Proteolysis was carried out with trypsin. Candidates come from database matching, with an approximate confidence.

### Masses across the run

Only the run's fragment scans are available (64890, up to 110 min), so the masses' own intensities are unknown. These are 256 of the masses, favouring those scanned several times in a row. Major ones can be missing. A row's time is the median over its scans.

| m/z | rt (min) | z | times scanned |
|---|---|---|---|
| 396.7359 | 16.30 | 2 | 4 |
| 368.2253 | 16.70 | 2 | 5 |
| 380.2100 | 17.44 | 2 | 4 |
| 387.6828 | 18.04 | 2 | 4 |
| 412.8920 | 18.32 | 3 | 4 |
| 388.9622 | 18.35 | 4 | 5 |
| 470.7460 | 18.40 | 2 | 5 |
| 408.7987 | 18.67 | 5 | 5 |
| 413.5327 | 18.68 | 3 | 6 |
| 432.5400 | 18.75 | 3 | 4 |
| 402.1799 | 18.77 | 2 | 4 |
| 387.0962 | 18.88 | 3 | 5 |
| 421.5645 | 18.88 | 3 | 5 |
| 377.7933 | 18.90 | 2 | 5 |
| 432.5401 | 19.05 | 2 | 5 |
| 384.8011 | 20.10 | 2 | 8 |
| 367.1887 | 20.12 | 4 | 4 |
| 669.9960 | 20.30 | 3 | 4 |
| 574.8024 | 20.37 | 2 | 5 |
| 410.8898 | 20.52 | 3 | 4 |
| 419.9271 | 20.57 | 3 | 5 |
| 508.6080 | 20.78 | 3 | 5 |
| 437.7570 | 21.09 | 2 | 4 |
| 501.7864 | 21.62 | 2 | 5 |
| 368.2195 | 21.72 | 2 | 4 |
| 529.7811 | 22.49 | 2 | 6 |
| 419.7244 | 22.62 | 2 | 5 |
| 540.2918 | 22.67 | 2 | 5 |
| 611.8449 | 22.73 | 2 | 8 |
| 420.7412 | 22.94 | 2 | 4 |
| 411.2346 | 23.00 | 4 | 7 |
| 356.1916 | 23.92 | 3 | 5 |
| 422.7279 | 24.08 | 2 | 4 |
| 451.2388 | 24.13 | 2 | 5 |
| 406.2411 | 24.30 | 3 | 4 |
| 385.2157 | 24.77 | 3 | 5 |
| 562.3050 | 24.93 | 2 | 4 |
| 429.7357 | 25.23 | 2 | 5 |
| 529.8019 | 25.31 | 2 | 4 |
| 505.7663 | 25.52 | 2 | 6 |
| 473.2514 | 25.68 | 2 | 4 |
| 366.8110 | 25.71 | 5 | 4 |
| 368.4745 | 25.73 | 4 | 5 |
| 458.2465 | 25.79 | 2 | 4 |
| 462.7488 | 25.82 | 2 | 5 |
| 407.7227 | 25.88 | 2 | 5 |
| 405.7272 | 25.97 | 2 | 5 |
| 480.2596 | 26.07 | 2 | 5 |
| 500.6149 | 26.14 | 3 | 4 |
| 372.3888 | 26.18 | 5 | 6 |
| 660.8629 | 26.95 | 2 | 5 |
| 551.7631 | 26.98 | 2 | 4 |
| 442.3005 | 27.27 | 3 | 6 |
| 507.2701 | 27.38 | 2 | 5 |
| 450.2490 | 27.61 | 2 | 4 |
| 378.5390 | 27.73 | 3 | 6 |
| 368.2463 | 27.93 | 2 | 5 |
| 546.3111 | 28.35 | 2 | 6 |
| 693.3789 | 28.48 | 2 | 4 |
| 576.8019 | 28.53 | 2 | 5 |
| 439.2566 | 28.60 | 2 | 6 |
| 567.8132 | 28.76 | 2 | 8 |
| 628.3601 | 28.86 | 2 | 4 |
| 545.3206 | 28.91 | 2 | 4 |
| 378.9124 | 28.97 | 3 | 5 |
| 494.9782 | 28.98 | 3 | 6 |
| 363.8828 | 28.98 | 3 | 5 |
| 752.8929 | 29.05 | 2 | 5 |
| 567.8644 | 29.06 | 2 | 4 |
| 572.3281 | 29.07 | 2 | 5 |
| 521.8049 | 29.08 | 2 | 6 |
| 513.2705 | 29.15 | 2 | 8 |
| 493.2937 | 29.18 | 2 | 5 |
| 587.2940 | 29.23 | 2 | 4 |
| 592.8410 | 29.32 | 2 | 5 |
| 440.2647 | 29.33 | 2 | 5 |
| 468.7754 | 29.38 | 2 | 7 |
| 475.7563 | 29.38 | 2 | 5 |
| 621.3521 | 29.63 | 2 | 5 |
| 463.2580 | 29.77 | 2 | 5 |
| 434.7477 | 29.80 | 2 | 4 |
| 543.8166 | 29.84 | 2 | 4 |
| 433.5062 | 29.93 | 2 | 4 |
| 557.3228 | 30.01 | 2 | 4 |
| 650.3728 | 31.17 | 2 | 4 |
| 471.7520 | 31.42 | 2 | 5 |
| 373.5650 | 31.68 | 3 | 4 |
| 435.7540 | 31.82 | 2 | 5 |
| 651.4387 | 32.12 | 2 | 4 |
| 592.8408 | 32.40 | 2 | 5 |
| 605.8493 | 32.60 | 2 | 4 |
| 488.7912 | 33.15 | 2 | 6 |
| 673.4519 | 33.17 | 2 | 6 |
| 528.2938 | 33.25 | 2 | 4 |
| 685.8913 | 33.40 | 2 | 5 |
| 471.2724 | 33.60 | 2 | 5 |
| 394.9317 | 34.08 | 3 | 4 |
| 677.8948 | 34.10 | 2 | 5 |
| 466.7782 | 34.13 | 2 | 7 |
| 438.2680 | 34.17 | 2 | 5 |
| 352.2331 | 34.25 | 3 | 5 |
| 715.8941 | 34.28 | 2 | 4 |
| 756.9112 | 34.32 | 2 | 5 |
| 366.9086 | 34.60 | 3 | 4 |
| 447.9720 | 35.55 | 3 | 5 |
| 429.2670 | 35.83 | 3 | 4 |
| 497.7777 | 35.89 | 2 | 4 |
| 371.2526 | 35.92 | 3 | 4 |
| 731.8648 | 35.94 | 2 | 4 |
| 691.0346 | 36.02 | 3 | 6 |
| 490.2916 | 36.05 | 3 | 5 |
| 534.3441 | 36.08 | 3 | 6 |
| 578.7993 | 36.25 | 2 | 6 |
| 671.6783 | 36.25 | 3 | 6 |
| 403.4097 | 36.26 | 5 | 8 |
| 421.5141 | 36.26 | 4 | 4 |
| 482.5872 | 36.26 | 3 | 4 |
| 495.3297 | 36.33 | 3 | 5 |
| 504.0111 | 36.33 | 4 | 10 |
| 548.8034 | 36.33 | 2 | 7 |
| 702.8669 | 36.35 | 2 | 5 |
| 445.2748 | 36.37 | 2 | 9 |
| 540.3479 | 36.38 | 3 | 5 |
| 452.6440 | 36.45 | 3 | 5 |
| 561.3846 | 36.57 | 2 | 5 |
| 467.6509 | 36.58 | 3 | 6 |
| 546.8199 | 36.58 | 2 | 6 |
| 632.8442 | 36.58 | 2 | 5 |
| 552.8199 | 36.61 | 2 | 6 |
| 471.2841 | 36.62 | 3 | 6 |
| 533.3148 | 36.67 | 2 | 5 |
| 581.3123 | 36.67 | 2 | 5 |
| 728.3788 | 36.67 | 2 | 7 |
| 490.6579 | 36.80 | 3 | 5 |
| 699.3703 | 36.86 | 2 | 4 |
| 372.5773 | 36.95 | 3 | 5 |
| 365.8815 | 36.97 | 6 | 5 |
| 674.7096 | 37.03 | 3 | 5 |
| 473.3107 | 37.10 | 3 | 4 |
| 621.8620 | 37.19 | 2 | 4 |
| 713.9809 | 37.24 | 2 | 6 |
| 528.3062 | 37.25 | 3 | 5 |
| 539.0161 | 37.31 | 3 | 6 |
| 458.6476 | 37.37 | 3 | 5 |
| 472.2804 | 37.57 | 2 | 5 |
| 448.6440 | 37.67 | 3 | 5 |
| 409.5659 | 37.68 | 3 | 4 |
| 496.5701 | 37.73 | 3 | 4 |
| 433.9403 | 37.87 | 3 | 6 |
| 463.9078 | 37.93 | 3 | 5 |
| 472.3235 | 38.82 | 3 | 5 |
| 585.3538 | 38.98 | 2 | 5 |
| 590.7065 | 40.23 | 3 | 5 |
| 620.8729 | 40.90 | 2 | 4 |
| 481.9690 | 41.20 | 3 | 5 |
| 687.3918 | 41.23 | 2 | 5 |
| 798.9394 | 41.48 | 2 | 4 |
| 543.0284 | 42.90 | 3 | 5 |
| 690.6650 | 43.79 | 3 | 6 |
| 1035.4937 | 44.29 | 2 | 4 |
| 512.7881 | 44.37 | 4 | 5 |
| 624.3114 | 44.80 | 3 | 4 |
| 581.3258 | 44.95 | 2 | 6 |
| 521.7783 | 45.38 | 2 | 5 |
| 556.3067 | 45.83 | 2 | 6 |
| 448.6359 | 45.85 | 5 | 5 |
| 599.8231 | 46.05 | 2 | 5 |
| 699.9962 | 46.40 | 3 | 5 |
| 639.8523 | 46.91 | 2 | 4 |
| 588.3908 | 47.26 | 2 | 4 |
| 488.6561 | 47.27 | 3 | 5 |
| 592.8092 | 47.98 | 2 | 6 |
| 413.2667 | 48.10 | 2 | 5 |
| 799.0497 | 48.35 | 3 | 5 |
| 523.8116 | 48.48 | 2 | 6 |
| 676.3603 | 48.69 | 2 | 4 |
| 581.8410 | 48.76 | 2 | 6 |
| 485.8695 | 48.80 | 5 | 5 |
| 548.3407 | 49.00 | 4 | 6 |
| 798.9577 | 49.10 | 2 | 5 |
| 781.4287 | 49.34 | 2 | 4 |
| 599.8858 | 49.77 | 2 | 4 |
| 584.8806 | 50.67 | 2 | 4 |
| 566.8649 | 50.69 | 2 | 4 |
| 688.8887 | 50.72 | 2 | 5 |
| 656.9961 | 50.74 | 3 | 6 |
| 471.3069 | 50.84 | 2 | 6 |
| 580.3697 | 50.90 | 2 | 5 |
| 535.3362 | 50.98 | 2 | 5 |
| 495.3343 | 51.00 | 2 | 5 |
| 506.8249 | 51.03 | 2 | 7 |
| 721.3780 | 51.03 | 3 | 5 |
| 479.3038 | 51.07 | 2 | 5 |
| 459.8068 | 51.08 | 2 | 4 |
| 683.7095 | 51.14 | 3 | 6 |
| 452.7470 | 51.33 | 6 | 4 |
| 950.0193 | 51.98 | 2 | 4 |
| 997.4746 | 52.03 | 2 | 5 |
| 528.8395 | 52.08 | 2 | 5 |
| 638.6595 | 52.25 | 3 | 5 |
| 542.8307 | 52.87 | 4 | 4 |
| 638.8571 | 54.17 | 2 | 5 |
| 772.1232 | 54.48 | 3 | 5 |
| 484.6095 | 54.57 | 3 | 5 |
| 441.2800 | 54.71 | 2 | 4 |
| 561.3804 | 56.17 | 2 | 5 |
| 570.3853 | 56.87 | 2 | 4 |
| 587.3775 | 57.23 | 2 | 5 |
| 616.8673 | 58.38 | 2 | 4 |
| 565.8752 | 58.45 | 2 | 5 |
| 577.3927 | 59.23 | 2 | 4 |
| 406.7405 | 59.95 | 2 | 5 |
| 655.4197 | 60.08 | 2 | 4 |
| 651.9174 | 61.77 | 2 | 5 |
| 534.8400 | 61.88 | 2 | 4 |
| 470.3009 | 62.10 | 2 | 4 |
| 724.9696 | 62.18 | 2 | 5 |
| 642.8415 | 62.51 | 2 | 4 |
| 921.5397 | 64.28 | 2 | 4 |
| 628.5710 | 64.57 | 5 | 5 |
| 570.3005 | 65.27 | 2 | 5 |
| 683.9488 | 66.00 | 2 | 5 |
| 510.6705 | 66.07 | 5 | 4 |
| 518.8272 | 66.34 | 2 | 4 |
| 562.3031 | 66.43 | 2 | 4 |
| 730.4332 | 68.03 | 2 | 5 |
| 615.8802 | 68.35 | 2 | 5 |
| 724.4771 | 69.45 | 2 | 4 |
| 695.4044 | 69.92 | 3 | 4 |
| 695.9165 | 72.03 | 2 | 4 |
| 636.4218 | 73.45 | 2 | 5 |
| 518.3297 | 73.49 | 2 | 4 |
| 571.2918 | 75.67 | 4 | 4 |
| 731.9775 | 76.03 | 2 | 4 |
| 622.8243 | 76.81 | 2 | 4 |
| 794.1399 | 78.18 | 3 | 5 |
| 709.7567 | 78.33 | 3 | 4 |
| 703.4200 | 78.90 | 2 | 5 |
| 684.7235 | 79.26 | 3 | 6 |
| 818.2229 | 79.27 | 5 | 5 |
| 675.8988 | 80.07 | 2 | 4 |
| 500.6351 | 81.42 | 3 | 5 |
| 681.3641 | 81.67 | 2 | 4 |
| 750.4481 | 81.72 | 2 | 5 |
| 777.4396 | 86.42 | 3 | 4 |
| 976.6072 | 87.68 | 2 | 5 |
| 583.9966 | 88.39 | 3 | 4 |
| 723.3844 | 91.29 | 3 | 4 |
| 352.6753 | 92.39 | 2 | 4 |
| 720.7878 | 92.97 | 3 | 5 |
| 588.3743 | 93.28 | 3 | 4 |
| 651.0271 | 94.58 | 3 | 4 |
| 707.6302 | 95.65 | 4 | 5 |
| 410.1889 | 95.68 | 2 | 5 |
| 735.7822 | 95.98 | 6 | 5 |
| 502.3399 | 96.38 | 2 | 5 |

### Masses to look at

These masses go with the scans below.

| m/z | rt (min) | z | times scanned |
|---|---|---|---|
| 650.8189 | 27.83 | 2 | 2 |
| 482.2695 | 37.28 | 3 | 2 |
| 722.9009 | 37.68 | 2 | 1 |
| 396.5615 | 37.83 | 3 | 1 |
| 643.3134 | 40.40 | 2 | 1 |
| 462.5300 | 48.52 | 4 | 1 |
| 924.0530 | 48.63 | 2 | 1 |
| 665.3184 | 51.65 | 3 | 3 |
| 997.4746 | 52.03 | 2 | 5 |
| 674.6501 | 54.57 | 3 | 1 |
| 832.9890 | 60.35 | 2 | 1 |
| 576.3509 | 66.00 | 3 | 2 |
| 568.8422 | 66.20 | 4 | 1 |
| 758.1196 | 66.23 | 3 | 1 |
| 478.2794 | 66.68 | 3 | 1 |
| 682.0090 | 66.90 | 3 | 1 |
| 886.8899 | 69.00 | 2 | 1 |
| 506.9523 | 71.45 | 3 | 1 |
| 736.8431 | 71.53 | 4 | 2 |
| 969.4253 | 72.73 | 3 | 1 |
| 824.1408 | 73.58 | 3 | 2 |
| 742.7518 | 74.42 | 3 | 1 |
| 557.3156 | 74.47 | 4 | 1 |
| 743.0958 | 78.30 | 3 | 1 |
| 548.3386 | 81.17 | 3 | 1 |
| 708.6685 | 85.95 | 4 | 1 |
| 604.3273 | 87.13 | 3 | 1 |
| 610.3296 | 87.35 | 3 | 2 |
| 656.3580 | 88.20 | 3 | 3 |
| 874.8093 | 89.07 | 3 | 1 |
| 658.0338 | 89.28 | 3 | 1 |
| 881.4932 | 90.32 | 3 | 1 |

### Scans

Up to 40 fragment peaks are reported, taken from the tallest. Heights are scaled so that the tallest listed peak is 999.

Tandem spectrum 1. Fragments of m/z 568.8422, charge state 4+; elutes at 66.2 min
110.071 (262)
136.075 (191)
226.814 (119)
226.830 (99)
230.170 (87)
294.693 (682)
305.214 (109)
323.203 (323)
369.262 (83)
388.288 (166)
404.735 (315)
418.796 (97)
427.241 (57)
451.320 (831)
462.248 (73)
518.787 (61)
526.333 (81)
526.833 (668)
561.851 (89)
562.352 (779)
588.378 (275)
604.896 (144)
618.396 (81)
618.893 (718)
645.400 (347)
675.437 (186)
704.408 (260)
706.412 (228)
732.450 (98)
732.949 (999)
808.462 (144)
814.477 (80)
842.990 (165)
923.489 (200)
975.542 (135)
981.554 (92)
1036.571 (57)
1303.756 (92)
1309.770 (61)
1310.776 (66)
First choice: (+304.21)-K(+304.21)VTDALLDYGHK(+304.21)
Match confidence: 99%
Close rivals: none found
Assigned peaks:
  110.07 Imm-H
  136.08 Imm-Y
  294.69 y2²⁺
  305.21 whole tag
  323.20 y3²⁺
  369.26 b1²⁺
  404.74 y4²⁺
  418.80 b2²⁺
  451.32 y1
  462.25 y5²⁺
  518.79 y6²⁺
  526.83 b4²⁺
  562.35 b5²⁺
  588.38 y2
  618.89 b6²⁺
  645.40 y3
  675.44 b7²⁺
  732.95 b8²⁺
  808.46 y4
  814.48 b9²⁺
  842.99 b10²⁺
  923.49 y5
  1036.57 y6

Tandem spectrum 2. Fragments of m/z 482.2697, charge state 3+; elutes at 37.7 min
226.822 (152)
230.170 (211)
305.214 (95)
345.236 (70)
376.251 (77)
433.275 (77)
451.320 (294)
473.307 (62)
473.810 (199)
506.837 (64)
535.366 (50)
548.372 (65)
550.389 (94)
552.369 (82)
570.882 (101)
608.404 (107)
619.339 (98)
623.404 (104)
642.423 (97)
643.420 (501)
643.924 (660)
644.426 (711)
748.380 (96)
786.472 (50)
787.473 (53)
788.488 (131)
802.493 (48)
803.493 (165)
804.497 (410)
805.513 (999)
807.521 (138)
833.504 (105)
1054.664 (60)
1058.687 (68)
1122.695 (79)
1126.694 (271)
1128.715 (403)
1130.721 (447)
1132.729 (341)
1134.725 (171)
First choice: (+304.21)-QADEM(+15.99)VK(+304.21)
Match confidence: 90%
Close rivals: none found
Assigned peaks:
  305.21 whole tag
  433.28 b1
  451.32 y1
  550.39 y2
  619.34 b3
  748.38 b4

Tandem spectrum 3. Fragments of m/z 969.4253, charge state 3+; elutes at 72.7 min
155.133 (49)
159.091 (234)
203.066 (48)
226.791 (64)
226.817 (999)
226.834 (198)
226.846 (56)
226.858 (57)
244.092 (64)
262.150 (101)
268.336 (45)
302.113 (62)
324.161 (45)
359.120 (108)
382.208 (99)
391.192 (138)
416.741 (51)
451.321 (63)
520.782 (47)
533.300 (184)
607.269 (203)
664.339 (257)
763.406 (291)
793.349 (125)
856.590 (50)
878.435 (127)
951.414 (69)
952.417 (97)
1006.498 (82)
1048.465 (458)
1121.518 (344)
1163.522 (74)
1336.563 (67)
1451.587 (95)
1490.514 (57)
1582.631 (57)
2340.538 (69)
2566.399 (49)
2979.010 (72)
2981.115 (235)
First choice: (+304.21)-GGNMVDQDW(+15.99)MDSSNPGTWTDESR isolated at M+1
Match confidence: 65%
Close rivals: (+304.21)-GGNMVDQDWM(+15.99)DSSNPGTWTDESR isolated at M+1, 20%
These differ only in where the modification sits.
Assigned peaks (first sequence):
  159.09 Imm-W
  203.07 int DS
  244.09 int DQ
  262.15 y2
  359.12 int DQD
  391.19 y3
  533.30 b3
  607.27 y5
  664.34 b4
  763.41 b5
  793.35 y6
  878.44 b6
  951.41 y8
  952.42 y8+i
  1006.50 b7
  1048.47 y9
  1121.52 b8
  1336.56 y12
  1451.59 y13
  1582.63 y14

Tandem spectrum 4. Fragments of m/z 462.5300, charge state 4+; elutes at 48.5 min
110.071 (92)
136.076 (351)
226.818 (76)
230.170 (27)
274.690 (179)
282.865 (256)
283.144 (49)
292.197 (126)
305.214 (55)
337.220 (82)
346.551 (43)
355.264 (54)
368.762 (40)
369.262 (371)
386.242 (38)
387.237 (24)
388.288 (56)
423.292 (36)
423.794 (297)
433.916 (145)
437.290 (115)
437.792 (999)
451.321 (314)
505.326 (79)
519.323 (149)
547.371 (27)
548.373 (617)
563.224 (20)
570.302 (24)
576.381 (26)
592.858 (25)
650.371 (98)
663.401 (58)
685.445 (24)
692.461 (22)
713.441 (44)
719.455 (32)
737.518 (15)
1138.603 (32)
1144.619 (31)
First choice: (+304.21)-K(+304.21)HYFDPK(+304.21)
Match confidence: 99%
Close rivals: none found
Assigned peaks:
  110.07 Imm-H
  136.08 Imm-Y
  274.69 y2²⁺
  292.20 b2³⁺
  305.21 whole tag
  346.55 b3³⁺
  369.26 b1²⁺
  433.92 b5³⁺
  437.79 b2²⁺
  451.32 y1
  519.32 b3²⁺
  548.37 y2
  563.22 int HYFD
  592.86 b4²⁺
  650.37 b5²⁺
  663.40 y3
  737.52 b1

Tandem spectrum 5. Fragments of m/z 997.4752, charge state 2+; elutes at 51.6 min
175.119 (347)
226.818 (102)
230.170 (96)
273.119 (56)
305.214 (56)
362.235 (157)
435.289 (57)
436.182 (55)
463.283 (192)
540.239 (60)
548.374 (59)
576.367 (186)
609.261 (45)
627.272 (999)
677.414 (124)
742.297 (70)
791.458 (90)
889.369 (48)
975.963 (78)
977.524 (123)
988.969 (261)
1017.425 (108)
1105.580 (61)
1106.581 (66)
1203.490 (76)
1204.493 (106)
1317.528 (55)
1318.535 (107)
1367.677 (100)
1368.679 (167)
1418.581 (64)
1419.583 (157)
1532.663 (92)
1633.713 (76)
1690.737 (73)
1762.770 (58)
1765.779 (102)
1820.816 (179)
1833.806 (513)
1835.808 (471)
First choice: (+304.21)-GTLTNGEQFDSSYDR
Match confidence: 99%
Close rivals: none found
Assigned peaks:
  175.12 y1
  273.12 y2-NH3
  305.21 whole tag
  362.24 b1
  435.29 a2
  436.18 y3-NH3
  463.28 b2
  540.24 y4
  548.37 a3
  576.37 b3
  609.26 y5-H2O
  627.27 y5
  677.41 b4
  742.30 y6
  791.46 b5
  889.37 y7
  977.52 b7
  988.97 parent-NH3²⁺
  1017.43 y8
  1105.58 b8
  1106.58 b8+i
  1203.49 y10
  1204.49 y10+i
  1317.53 y11
  1367.68 b10
  1418.58 y12

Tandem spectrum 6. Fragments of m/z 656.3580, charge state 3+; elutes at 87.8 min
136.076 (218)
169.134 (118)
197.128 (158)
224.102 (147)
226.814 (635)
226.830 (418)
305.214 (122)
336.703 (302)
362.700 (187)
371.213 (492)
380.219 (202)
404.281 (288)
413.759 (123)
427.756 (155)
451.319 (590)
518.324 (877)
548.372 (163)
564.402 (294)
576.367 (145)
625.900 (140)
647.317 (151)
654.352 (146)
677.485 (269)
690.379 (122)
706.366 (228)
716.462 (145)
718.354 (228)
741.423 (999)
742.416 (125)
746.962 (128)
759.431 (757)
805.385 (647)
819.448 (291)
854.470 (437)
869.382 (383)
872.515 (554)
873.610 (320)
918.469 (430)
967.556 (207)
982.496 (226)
First choice: (+304.21)-VNPGSIILSAEM(+15.99)M(+15.99)LR
Match confidence: 90%
Close rivals: none found
Assigned peaks:
  305.21 whole tag
  404.28 b1
  518.32 b2
  647.32 y5-CH4SO
  718.35 y6-CH4SO
  741.42 b5-H2O
  759.43 b5
  805.39 y7-CH4SO
  869.38 y7
  872.52 b6
  918.47 y8-CH4SO

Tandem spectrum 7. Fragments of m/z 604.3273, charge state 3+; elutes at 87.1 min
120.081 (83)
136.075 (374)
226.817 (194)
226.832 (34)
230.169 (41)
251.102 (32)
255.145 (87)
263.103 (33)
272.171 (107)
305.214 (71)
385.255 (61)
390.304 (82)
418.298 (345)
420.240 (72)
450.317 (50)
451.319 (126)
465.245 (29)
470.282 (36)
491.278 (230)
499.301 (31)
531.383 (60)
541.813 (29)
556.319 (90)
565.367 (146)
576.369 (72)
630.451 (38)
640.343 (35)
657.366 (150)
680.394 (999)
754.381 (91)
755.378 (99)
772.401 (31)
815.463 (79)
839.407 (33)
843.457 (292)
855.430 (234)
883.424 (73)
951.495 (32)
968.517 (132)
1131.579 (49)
First choice: (+304.21)-LFDYLT(-18.01)DTGNLPR
Match confidence: 60%
Close rivals: (+304.21)-LFDYLTD(-18.01)TGNLPR, 30%
These differ only in where the modification sits.
Assigned peaks (first sequence):
  120.08 Imm-F
  136.08 Imm-Y
  255.15 y2-NH3
  263.10 int FD
  272.17 y2
  305.21 whole tag
  385.26 y3
  390.30 a1
  418.30 b1
  499.30 y4
  556.32 y5
  565.37 b2
  640.34 y6-NH3
  657.37 y6
  680.39 b3
  754.38 y7-H2O
  772.40 y7
  815.46 a4
  843.46 b4
  855.43 y8
  951.50 y9-NH3
  968.52 y9
  1131.58 y10

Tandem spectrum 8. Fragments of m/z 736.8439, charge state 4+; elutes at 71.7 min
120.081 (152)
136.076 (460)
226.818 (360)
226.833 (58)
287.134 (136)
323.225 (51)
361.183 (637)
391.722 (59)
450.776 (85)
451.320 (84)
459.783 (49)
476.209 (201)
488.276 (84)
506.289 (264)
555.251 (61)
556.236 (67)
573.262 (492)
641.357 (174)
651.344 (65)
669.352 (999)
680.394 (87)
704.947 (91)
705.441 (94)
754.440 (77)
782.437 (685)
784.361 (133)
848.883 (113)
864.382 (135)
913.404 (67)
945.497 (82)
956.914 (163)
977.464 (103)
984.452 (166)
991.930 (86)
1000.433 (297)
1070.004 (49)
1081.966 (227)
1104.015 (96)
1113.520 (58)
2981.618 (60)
First choice: (+304.21)-GGSYIYSSEEGFRDDIGSFPN(+0.98)GER
Match confidence: 99%
Close rivals: none found
Assigned peaks:
  120.08 Imm-F
  136.08 Imm-Y
  287.13 y5²⁺
  361.18 y3
  476.21 y4
  488.28 b3-H2O
  506.29 b3
  555.25 y5-H2O
  556.24 y5-NH3
  573.26 y5
  641.36 a4
  651.34 b4-H2O
  669.35 b4
  754.44 a5
  782.44 b5
  784.36 y14²⁺
  848.88 y15²⁺
  864.38 y8
  913.40 y16²⁺
  945.50 b6
  956.91 y17²⁺
  977.46 y9
  984.45 b15²⁺
  991.93 y18-NH3²⁺
  1000.43 y18²⁺
  1081.97 y19²⁺
  1104.02 b18-H2O²⁺

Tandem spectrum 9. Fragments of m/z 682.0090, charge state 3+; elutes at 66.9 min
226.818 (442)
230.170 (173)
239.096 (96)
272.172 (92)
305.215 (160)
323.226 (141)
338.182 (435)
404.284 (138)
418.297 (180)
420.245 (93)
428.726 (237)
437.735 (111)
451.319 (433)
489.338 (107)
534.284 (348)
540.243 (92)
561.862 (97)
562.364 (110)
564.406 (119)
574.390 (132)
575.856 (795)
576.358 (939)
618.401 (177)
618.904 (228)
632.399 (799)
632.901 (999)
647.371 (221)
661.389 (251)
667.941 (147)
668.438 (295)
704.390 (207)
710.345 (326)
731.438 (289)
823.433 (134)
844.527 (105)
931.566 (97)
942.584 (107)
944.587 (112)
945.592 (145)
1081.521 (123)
First choice: (+304.21)-DNIGTSAEELGLSDYR
Match confidence: 99%
Close rivals: none found
Assigned peaks:
  305.22 whole tag
  338.18 y2
  420.25 b1
  534.28 b2
  540.24 y4
  647.37 b3
  704.39 b4
  710.35 y6
  823.43 y7
  1081.52 y9

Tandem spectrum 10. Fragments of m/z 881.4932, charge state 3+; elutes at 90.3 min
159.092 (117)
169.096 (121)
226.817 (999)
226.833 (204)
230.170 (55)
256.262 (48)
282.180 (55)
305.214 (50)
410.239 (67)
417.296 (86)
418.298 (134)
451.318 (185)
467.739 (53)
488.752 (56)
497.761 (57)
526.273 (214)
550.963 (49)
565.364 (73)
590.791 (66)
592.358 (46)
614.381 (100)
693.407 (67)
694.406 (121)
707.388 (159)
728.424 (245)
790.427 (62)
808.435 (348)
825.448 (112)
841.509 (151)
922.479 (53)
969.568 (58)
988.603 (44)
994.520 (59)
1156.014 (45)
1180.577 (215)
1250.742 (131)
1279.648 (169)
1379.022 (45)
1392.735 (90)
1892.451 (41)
First choice: (+304.21)-SSLDTWGEVLPALQLNYK(+304.21)
Match confidence: 99%
Close rivals: none found
Assigned peaks:
  159.09 Imm-W
  169.10 int PA
  282.18 int LPA
  305.21 whole tag
  410.24 int PALQ
  451.32 y1
  592.36 b3
  614.38 y2
  707.39 b4
  728.42 y3
  790.43 b5-H2O
  808.44 b5
  841.51 y4
  969.57 y5
  994.52 b6
  1180.58 b8
  1250.74 y8
  1279.65 b9
  1392.74 b10

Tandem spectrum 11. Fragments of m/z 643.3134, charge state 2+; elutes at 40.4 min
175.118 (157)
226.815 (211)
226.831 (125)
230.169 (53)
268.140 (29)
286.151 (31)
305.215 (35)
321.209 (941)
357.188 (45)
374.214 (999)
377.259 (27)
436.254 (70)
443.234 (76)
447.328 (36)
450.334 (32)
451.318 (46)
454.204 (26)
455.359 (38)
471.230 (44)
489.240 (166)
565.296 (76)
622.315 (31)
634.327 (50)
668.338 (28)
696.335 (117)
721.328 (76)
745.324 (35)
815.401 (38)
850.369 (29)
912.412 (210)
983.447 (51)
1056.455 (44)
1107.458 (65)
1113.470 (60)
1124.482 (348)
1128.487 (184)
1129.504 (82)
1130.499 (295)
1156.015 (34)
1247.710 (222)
First choice: (+304.21)-MEMTN(+0.98)AQR
Match confidence: 99%
Close rivals: none found
Assigned peaks:
  175.12 y1
  286.15 y2-NH3
  305.22 whole tag
  357.19 y3-NH3
  374.21 y3
  436.25 b1
  471.23 y4-H2O
  489.24 y4
  565.30 b2
  668.34 a3
  696.34 b3
  721.33 y6
  850.37 y7
  912.41 b5
  983.45 b6

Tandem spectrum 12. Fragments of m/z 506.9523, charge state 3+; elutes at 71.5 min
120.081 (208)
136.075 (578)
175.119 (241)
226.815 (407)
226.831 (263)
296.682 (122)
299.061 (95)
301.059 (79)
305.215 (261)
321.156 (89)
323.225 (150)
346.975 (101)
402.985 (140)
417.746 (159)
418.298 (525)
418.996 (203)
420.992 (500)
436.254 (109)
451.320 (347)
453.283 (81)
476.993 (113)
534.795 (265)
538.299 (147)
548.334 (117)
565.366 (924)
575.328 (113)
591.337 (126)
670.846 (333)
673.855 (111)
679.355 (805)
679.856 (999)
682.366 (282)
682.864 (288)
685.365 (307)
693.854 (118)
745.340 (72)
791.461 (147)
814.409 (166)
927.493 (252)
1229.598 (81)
First choice: (+304.21)-MRLEFSIYR
Match confidence: 99%
Close rivals: none found
Assigned peaks:
  120.08 Imm-F
  136.08 Imm-Y
  175.12 y1
  296.68 b2²⁺
  305.22 whole tag
  321.16 y2-NH3
  417.75 b4²⁺
  436.25 b1
  534.80 b6²⁺
  538.30 y4
  575.33 b2-NH3
  591.34 b7²⁺
  685.37 y5
  814.41 y6
  927.49 y7

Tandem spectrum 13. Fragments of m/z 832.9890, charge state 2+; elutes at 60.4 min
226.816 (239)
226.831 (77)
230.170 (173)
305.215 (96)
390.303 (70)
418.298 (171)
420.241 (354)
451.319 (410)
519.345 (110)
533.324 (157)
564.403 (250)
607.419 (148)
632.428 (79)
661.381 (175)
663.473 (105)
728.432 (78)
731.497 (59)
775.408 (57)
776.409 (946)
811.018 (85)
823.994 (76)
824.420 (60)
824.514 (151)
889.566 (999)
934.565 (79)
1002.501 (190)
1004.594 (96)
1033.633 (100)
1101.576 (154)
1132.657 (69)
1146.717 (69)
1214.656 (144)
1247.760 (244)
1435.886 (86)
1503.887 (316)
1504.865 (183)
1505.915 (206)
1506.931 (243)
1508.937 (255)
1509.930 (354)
First choice: (+304.21)-DIQDPEVIK(+304.21)
Match confidence: 99%
Close rivals: none found
Assigned peaks:
  305.22 whole tag
  420.24 b1
  451.32 y1
  533.32 b2
  564.40 y2
  661.38 b3
  663.47 y3
  776.41 b4
  889.57 y5
  1002.50 b6
  1004.59 y6
  1101.58 b7
  1132.66 y7
  1214.66 b8

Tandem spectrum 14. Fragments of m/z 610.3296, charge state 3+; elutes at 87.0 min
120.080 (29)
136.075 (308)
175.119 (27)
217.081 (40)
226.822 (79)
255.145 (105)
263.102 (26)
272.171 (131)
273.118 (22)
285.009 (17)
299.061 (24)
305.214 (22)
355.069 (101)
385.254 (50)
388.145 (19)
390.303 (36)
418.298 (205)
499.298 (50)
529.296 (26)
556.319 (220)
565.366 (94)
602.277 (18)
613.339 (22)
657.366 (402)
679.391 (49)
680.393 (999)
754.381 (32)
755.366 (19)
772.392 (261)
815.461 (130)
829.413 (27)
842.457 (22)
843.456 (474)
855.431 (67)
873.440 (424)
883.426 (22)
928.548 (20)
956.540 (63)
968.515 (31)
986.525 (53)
First choice: (+304.21)-LFDYLTDTGNLPR
Match confidence: 99%
Close rivals: none found
Assigned peaks:
  120.08 Imm-F
  136.08 Imm-Y
  175.12 y1
  217.08 int TD
  255.15 y2-NH3
  263.10 int FD
  272.17 y2
  273.12 int TGN
  305.21 whole tag
  385.25 y3
  388.15 int DTGN
  390.30 a1
  418.30 b1
  499.30 y4
  556.32 y5
  565.37 b2
  657.37 y6
  680.39 b3
  754.38 y7-H2O
  755.37 y7-NH3
  772.39 y7
  815.46 a4
  843.46 b4
  855.43 y8-H2O
  873.44 y8
  928.55 a5
  956.54 b5
  968.52 y9-H2O
  986.53 y9

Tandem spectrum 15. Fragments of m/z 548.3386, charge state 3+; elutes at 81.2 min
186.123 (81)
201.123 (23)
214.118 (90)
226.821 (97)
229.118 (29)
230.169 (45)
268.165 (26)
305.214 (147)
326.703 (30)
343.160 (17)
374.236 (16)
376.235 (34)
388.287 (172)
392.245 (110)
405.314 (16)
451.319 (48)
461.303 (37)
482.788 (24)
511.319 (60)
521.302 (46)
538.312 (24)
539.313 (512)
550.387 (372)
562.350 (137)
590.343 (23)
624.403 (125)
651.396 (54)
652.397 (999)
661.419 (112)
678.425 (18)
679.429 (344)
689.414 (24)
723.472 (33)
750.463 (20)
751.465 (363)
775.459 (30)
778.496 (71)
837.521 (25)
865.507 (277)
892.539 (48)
First choice: (+304.21)-SFLVNVEK(+304.21)V
Match confidence: 99%
Close rivals: none found
Assigned peaks:
  186.12 int VN-CO
  201.12 int VE-CO
  214.12 int VN
  229.12 int VE
  305.21 whole tag
  343.16 int NVE
  392.25 b1
  511.32 a2
  521.30 b2-H2O
  539.31 b2
  550.39 y2
  562.35 int EK(+304.21)
  624.40 a3
  652.40 b3
  661.42 y3-H2O
  679.43 y3
  723.47 a4
  751.47 b4
  775.46 int NVEK(+304.21)
  778.50 y4
  865.51 b5
  892.54 y5

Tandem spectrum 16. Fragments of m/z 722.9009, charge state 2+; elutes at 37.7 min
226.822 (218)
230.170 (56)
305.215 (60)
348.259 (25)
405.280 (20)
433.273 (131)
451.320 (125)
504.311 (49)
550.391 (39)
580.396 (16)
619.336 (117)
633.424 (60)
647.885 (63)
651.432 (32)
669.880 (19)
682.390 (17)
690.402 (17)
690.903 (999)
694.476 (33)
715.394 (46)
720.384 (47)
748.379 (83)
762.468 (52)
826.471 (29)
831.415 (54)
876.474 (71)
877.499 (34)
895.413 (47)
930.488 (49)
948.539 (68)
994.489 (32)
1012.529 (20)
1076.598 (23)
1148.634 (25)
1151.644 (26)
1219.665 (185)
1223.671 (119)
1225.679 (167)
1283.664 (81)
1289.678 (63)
The same neutral mass as scan 2, at another charge and at about the same time. Shared peaks include scan 2's b1, b3, b4, y1 and y2.
First choice: (+304.21)-QADEM(+15.99)VK(+304.21)
Match confidence: 99%
Close rivals: none found
Assigned peaks:
  305.22 whole tag
  405.28 a1
  433.27 b1
  451.32 y1
  504.31 b2
  550.39 y2
  619.34 b3
  633.42 y3-CH4SO
  690.90 parent-CH4SO²⁺
  720.38 a4
  748.38 b4
  762.47 y4-CH4SO
  826.47 y4
  831.42 b5-CH4SO
  877.50 y5-CH4SO
  895.41 b5
  930.49 b6-CH4SO
  994.49 b6
  1012.53 y6

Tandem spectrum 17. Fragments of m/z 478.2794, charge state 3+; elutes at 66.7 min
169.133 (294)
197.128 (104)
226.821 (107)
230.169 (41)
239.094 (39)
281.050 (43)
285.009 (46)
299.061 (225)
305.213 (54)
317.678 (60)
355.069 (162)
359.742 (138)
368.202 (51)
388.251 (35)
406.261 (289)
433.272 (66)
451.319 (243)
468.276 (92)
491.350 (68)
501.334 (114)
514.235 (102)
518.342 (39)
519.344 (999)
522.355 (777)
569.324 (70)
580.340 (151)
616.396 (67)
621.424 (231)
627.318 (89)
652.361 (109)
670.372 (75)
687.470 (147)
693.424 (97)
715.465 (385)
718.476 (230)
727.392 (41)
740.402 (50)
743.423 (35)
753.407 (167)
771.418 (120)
First choice: (+304.21)-GAFLLISHDR
Match confidence: 90%
Close rivals: none found
Assigned peaks:
  305.21 whole tag
  433.27 b2
  514.24 y4
  580.34 b3
  627.32 y5
  693.42 b4
  740.40 y6

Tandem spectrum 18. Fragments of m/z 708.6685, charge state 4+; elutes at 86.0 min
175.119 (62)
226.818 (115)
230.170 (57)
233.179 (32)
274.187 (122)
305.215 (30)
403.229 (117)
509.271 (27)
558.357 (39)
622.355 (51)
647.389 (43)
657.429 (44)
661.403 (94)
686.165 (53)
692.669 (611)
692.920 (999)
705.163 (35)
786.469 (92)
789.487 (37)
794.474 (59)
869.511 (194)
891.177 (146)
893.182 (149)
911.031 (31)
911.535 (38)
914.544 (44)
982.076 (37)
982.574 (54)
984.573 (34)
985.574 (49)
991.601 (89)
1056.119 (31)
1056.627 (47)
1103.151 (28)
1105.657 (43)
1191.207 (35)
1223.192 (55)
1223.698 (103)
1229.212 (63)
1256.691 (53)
First choice: (+304.21)-M(+15.99)GLVEPLK(+304.21)ELFK(+304.21)DEVR
Match confidence: 90%
Close rivals: none found
Assigned peaks:
  175.12 y1
  274.19 y2
  305.22 whole tag
  403.23 y3
  509.27 b2
  558.36 b3-CH4SO
  622.36 b3
  657.43 b4-CH4SO
  661.40 y11³⁺
  692.67 parent-CH4SO⁴⁺
  692.92 parent-CH4SO⁴⁺+i
  786.47 b5-CH4SO
  991.60 y11²⁺
  1056.12 y12²⁺
  1056.63 y12²⁺+i
  1105.66 y13²⁺

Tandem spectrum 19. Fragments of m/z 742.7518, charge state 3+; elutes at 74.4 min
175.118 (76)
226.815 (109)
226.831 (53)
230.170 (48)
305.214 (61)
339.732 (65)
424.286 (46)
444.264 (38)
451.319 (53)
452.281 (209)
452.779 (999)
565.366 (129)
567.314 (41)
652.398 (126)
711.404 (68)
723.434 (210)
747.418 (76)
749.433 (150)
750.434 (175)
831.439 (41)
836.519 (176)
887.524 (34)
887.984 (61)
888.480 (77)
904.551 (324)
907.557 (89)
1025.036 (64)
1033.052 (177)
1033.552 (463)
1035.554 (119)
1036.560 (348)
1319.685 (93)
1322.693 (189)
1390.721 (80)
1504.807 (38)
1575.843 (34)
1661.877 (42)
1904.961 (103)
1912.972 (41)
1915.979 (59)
First choice: (+304.21)-FLSALAGENDPEAK(+304.21)R
Match confidence: 99%
Close rivals: none found
Assigned peaks:
  175.12 y1
  305.21 whole tag
  339.73 y3²⁺
  424.29 a1
  444.26 y5-NH3²⁺
  452.28 b1
  452.78 y5²⁺
  565.37 b2
  567.31 y7²⁺
  652.40 b3
  723.43 b4
  831.44 y13²⁺
  836.52 b5
  887.52 y5-NH3
  887.98 y14²⁺
  888.48 y14²⁺+i
  904.55 y5
  907.56 b6
  1319.69 y9
  1322.69 b10
  1390.72 y10
  1661.88 y13

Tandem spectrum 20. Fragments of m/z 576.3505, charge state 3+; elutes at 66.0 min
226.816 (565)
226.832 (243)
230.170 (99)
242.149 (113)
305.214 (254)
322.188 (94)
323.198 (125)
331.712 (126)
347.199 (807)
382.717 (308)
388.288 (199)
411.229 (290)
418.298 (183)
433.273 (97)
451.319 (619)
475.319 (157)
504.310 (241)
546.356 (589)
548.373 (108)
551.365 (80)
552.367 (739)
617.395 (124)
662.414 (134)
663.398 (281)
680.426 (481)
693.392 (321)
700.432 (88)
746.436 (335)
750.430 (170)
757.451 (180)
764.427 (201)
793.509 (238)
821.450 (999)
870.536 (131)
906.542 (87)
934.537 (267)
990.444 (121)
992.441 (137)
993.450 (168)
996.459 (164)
First choice: (+304.21)-IGAM(+15.99)AGILQTK(+304.21)
Match confidence: 99%
Close rivals: none found
Assigned peaks:
  242.15 int LQ
  305.21 whole tag
  331.71 y3-H2O²⁺
  418.30 b1
  451.32 y1
  475.32 b2
  546.36 b3
  552.37 y2
  662.41 y3-H2O
  663.40 y3-NH3
  680.43 y3
  693.39 b4
  700.43 b5-CH4SO
  757.45 b6-CH4SO
  764.43 b5
  793.51 y4
  821.45 b6
  870.54 b7-CH4SO
  906.54 a7
  934.54 b7

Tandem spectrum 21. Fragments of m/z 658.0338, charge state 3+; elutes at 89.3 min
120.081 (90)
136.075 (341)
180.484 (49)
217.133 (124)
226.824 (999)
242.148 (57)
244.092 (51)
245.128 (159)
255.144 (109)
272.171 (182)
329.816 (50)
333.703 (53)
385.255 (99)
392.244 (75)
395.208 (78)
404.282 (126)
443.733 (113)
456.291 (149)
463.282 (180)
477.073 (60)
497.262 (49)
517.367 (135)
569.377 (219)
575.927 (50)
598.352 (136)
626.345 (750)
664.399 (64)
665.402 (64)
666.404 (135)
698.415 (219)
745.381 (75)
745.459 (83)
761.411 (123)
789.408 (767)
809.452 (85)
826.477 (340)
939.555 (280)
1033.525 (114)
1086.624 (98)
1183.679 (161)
First choice: (+304.21)-SAYYPFLQELALPR
Match confidence: 99%
Close rivals: none found
Assigned peaks:
  120.08 Imm-F
  136.08 Imm-Y
  217.13 int PF-CO
  242.15 int LQ
  245.13 int PF
  255.14 y2-NH3
  272.17 y2
  385.26 y3
  392.24 b1
  456.29 y4
  463.28 b2
  569.38 y5
  598.35 a3
  626.35 b3
  698.42 y6
  761.41 a4
  789.41 b4
  809.45 y7-NH3
  826.48 y7
  939.56 y8
  1033.53 b6
  1086.62 y9
  1183.68 y10

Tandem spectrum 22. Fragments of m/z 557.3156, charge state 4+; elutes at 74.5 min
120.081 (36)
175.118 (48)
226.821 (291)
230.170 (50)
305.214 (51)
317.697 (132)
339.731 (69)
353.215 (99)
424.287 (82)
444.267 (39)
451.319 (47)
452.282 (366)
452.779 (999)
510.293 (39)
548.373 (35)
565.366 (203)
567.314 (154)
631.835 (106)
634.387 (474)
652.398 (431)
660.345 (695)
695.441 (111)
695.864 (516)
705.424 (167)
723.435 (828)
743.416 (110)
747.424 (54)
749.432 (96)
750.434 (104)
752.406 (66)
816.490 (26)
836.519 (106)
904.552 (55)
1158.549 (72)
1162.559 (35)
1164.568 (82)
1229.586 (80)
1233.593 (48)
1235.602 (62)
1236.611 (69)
Same neutral mass as scan 19, at another charge and at about the same time. Shared peaks include scan 19's b3, b4, b5, y1, y3²⁺, y5, y5²⁺ and y7²⁺.
First choice: (+304.21)-FLSALAGENDPEAK(+304.21)R
Match confidence: 99%
Close rivals: none found
Assigned peaks:
  120.08 Imm-F
  175.12 y1
  226.82 y3³⁺
  305.21 whole tag
  339.73 y3²⁺
  424.29 a1
  444.27 y5-NH3²⁺
  452.28 b1
  452.78 y5²⁺
  510.29 y6²⁺
  565.37 b2
  567.31 y7²⁺
  631.84 y8²⁺
  634.39 b3-H2O
  652.40 b3
  660.35 y9²⁺
  695.44 a4
  695.86 y10²⁺
  705.42 b4-H2O
  723.44 b4
  752.41 y11²⁺
  836.52 b5
  904.55 y5

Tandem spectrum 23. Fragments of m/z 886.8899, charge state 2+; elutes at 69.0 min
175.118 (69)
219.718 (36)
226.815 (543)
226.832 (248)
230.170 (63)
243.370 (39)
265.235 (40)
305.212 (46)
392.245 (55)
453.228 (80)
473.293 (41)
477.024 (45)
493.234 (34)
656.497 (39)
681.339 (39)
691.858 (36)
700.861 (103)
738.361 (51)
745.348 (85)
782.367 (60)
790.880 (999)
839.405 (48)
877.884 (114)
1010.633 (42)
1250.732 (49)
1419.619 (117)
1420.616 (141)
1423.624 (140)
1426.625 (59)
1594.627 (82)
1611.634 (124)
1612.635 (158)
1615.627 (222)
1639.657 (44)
First choice: unassigned

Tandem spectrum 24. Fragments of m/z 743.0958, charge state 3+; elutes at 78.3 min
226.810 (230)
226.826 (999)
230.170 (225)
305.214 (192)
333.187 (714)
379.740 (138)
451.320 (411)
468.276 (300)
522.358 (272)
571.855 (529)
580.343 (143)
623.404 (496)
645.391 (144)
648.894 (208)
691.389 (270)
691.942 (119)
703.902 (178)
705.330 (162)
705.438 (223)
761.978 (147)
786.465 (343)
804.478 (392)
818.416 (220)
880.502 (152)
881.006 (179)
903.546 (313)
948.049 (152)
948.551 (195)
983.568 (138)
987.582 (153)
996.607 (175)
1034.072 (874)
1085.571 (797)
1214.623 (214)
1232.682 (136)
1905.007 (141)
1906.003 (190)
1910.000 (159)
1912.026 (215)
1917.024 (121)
First choice: (+304.21)-YLK(+304.21)EPGILAWDASR
Match confidence: 99%
Close rivals: none found
Assigned peaks:
  305.21 whole tag
  333.19 y3
  468.28 b1
  571.86 b4²⁺
  648.89 b6²⁺
  705.33 y6
  705.44 b7²⁺
  761.98 b8²⁺
  818.42 y7
  880.50 y13²⁺
  881.01 y13²⁺+i
  948.05 b11²⁺
  948.55 b11²⁺+i
  983.57 b12²⁺
  1085.57 y10
  1214.62 y11

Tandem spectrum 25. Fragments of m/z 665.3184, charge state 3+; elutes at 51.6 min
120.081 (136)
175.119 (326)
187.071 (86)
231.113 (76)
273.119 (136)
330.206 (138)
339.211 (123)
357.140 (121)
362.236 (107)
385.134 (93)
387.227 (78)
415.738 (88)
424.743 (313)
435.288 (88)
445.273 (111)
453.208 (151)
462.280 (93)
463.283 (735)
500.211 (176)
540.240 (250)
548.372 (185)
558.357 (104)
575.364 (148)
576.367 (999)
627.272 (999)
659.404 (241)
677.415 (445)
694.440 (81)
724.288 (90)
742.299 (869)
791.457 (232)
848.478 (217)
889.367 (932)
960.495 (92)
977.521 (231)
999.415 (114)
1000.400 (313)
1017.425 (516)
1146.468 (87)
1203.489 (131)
The same neutral mass as scan 5, in a different charge state and at about the same time. Recurring here: scan 5's b7, y1, y4, y5, y6, y7, y8 and y10.
First choice: (+304.21)-GTLTNGEQFDSSYDR
Match confidence: 99%
Close rivals: none found
Assigned peaks:
  120.08 Imm-F
  175.12 y1
  187.07 int GE
  273.12 y2-NH3
  362.24 b1
  435.29 a2
  445.27 b2-H2O
  453.21 y3
  463.28 b2
  500.21 y8-H2O²⁺
  540.24 y4
  548.37 a3
  558.36 b3-H2O
  576.37 b3
  627.27 y5
  659.40 b4-H2O
  677.42 b4
  724.29 y6-H2O
  742.30 y6
  791.46 b5
  848.48 b6
  889.37 y7
  960.50 b7-NH3
  977.52 b7
  999.42 y8-H2O
  1000.40 y8-NH3
  1017.43 y8
  1146.47 y9
  1203.49 y10

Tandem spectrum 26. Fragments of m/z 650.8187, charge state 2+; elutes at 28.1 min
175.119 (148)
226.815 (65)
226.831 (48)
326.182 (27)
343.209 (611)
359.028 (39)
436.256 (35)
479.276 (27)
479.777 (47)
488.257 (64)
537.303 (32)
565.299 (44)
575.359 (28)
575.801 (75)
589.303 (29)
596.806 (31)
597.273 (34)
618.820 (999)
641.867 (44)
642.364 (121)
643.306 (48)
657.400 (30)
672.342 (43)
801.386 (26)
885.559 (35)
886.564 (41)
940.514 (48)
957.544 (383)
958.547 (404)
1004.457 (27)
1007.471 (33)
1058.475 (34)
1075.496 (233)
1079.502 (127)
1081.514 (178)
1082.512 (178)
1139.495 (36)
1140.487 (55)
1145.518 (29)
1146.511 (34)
Against scan 11, this peptide measures about 15.01 Da heavier. Shared peaks include that scan's b1, b2 and y1.
First choice: (+304.21)-MEM(+15.99)TNAQR
Match confidence: 90%
Close rivals: none found
Assigned peaks:
  175.12 y1
  436.26 b1
  488.26 y4
  537.30 a2
  565.30 b2
  589.30 y5
  618.82 parent-CH4SO²⁺
  672.34 y6-CH4SO
  801.39 y7-CH4SO

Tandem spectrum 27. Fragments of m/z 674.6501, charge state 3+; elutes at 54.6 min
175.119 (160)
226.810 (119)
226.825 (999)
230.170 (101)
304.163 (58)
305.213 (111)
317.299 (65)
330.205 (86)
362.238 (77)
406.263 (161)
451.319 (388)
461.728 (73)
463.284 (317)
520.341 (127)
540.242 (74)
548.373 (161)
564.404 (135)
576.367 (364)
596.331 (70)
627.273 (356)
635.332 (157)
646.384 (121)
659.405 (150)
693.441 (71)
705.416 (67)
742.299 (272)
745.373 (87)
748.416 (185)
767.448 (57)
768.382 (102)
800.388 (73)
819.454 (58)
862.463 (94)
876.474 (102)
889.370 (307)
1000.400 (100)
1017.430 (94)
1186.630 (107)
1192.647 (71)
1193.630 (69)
Compared with scan 5, this peptide measures about 27.99 Da heavier. Shared peaks include that scan's b2, b3, y1, y4, y5, y6, y7 and y8. Moved by the same mass: scan 5's b4 to 705.42, b5 to 819.45.
First choice: (+304.21)-GTLT(+27.99)NGEQFDSSYDR
Match confidence: 85%
Close rivals: none found
Assigned peaks:
  175.12 y1
  305.21 whole tag
  362.24 b1
  463.28 b2
  540.24 y4
  548.37 a3
  576.37 b3
  627.27 y5
  705.42 b4
  742.30 y6
  819.45 b5
  876.47 b6
  889.37 y7
  1000.40 y8-NH3
  1017.43 y8

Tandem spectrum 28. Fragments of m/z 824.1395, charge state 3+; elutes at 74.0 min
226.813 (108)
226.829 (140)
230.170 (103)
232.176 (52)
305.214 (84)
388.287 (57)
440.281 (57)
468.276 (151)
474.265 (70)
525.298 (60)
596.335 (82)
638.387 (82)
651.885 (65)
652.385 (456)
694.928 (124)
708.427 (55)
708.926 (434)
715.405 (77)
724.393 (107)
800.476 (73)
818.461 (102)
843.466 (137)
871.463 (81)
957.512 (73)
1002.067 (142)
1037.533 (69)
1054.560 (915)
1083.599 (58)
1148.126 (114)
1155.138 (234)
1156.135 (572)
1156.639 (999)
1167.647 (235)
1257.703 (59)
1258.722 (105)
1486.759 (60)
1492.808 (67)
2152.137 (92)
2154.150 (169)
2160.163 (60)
First choice: (+304.21)-YGAQFK(+304.21)LPNGAGALGIER
Match confidence: 99%
Close rivals: none found
Assigned peaks:
  305.21 whole tag
  440.28 a1
  468.28 b1
  474.27 y4
  525.30 b2
  596.34 b3
  652.39 b6²⁺
  708.93 b7²⁺
  715.41 y7
  724.39 b4
  800.48 y13²⁺
  818.46 parent-NH3³⁺
  843.47 y9
  871.46 b5
  957.51 y10
  1002.07 y17²⁺
  1037.53 y11-NH3
  1054.56 y11
  1167.65 y12

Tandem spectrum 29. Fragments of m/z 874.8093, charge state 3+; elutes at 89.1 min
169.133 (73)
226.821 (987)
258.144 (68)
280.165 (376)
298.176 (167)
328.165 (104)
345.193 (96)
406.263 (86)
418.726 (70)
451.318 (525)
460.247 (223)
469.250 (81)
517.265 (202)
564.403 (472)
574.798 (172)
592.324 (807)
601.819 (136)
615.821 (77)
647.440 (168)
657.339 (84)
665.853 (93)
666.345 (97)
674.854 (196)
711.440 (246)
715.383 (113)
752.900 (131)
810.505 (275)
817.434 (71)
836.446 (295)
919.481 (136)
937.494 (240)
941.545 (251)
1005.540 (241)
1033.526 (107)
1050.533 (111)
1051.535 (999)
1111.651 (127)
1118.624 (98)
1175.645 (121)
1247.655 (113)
First choice: (+304.21)-TGEPFTNPVTVGIMYM(+15.99)LK(+304.21)
Match confidence: 95%
Close rivals: none found
Assigned peaks:
  258.14 int TVG
  280.17 int PVT-H2O
  298.18 int PVT
  406.26 b1
  451.32 y1
  564.40 y2
  592.32 b3
  647.44 y3-CH4SO
  711.44 y3
  810.51 y4-CH4SO
  836.45 b5
  919.48 b6-H2O
  937.49 b6
  941.55 y5-CH4SO
  1005.54 y5
  1033.53 b7-H2O
  1051.54 b7
  1111.65 y7-CH4SO
  1118.62 y6
  1175.65 y7
  1247.66 b9

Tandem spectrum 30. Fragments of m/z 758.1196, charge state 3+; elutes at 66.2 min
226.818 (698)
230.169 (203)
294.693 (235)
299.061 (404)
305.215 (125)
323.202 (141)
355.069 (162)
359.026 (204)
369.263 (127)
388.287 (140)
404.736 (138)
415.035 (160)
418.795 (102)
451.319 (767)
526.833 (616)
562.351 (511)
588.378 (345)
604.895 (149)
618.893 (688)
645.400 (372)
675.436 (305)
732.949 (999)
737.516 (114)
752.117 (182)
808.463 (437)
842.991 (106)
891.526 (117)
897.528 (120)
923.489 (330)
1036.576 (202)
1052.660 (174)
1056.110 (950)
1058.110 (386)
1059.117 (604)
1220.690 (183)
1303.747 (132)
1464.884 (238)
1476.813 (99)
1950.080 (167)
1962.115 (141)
The same neutral mass as scan 1, at another charge and at about the same time. Shared peaks include that scan's y2, y2²⁺, y3, y3²⁺, y4, y4²⁺, y5 and y6.
First choice: (+304.21)-K(+304.21)VTDALLDYGHK(+304.21)
Match confidence: 99%
Close rivals: none found
Assigned peaks:
  294.69 y2²⁺
  305.22 whole tag
  323.20 y3²⁺
  369.26 b1²⁺
  404.74 y4²⁺
  418.80 b2²⁺
  451.32 y1
  526.83 b4²⁺
  562.35 b5²⁺
  588.38 y2
  618.89 b6²⁺
  645.40 y3
  675.44 b7²⁺
  732.95 b8²⁺
  737.52 b1
  752.12 parent-H2O³⁺
  808.46 y4
  842.99 b10²⁺
  923.49 y5
  1036.58 y6
  1052.66 b4
  1220.69 y8
  1464.88 b8

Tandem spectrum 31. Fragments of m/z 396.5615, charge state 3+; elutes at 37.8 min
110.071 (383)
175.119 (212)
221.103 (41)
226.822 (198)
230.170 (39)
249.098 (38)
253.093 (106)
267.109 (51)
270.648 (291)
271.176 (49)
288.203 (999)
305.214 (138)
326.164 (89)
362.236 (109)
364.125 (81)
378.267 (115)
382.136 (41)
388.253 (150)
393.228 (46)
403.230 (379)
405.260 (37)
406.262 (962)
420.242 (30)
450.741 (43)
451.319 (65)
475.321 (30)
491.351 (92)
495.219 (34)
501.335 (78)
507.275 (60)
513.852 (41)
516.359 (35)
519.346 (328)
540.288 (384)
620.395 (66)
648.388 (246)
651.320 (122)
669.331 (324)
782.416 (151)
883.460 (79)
First choice: (+304.21)-TIEHDLR
Match confidence: 99%
Close rivals: none found
Assigned peaks:
  110.07 Imm-H
  175.12 y1
  249.10 int EH-H2O
  253.09 int HD
  267.11 int EH
  270.65 y4²⁺
  271.18 y2-NH3
  288.20 y2
  305.21 whole tag
  326.16 y5-H2O²⁺
  364.13 int EHD-H2O
  378.27 a1
  382.14 int EHD
  393.23 b4²⁺
  403.23 y3
  406.26 b1
  450.74 b5²⁺
  491.35 a2
  495.22 int IEHD
  501.34 b2-H2O
  519.35 b2
  540.29 y4
  620.40 a3
  648.39 b3
  651.32 y5-H2O
  669.33 y5
  782.42 y6

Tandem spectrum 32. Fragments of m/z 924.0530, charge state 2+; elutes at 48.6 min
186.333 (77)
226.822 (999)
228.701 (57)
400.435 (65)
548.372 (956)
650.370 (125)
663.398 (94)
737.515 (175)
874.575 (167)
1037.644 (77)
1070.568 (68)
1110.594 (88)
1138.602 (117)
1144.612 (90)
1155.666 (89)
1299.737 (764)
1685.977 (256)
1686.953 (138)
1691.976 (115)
Same neutral mass as scan 4, at another charge and at about the same time. Recurring here: that scan's b1, b5²⁺, y2 and y3.
First choice: (+304.21)-K(+304.21)HYFDPK(+304.21)
Match confidence: 98%
Close rivals: none found
Assigned peaks:
  548.37 y2
  650.37 b5²⁺
  663.40 y3
  737.52 b1
  874.58 b2
  1037.64 b3
  1110.59 y6
  1299.74 b5

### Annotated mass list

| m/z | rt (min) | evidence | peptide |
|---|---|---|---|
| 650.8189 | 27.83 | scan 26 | (+304.21)-MEM(+15.99)TNAQR |
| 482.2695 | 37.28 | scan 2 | (+304.21)-QADEM(+15.99)VK(+304.21) |
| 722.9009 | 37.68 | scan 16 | (+304.21)-QADEM(+15.99)VK(+304.21) |
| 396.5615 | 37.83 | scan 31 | (+304.21)-TIEHDLR |
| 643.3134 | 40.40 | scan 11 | (+304.21)-MEMTN(+0.98)AQR |
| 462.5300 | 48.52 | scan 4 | (+304.21)-K(+304.21)HYFDPK(+304.21) |
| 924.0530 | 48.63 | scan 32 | (+304.21)-K(+304.21)HYFDPK(+304.21) |
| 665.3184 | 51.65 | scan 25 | (+304.21)-GTLTNGEQFDSSYDR |
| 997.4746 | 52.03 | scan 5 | (+304.21)-GTLTNGEQFDSSYDR |
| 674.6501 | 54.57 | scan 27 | (+304.21)-GTLT(+27.99)NGEQFDSSYDR |
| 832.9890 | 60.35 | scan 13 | (+304.21)-DIQDPEVIK(+304.21) |
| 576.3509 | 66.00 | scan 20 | (+304.21)-IGAM(+15.99)AGILQTK(+304.21) |
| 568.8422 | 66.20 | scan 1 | (+304.21)-K(+304.21)VTDALLDYGHK(+304.21) |
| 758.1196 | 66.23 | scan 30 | (+304.21)-K(+304.21)VTDALLDYGHK(+304.21) |
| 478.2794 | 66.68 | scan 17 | (+304.21)-GAFLLISHDR |
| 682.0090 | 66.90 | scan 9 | (+304.21)-DNIGTSAEELGLSDYR |
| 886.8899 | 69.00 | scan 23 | unassigned |
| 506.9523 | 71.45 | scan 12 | (+304.21)-MRLEFSIYR |
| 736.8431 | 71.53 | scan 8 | (+304.21)-GGSYIYSSEEGFRDDIGSFPN(+0.98)GER |
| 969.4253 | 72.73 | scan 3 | (+304.21)-GGNMVDQDW(+15.99)MDSSNPGTWTDESR isolated at M+1 (site uncertain) |
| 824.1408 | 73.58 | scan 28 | (+304.21)-YGAQFK(+304.21)LPNGAGALGIER |
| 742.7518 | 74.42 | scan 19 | (+304.21)-FLSALAGENDPEAK(+304.21)R |
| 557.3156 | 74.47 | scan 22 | (+304.21)-FLSALAGENDPEAK(+304.21)R |
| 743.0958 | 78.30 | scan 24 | (+304.21)-YLK(+304.21)EPGILAWDASR |
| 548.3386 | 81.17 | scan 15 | (+304.21)-SFLVNVEK(+304.21)V |
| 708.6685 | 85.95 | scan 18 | (+304.21)-M(+15.99)GLVEPLK(+304.21)ELFK(+304.21)DEVR |
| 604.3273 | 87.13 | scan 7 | (+304.21)-LFDYLT(-18.01)DTGNLPR (site uncertain) |
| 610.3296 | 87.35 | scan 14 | (+304.21)-LFDYLTDTGNLPR |
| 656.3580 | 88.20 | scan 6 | (+304.21)-VNPGSIILSAEM(+15.99)M(+15.99)LR |
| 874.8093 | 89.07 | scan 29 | (+304.21)-TGEPFTNPVTVGIMYM(+15.99)LK(+304.21) |
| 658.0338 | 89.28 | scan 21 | (+304.21)-SAYYPFLQELALPR |
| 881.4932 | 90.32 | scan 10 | (+304.21)-SSLDTWGEVLPALQLNYK(+304.21) |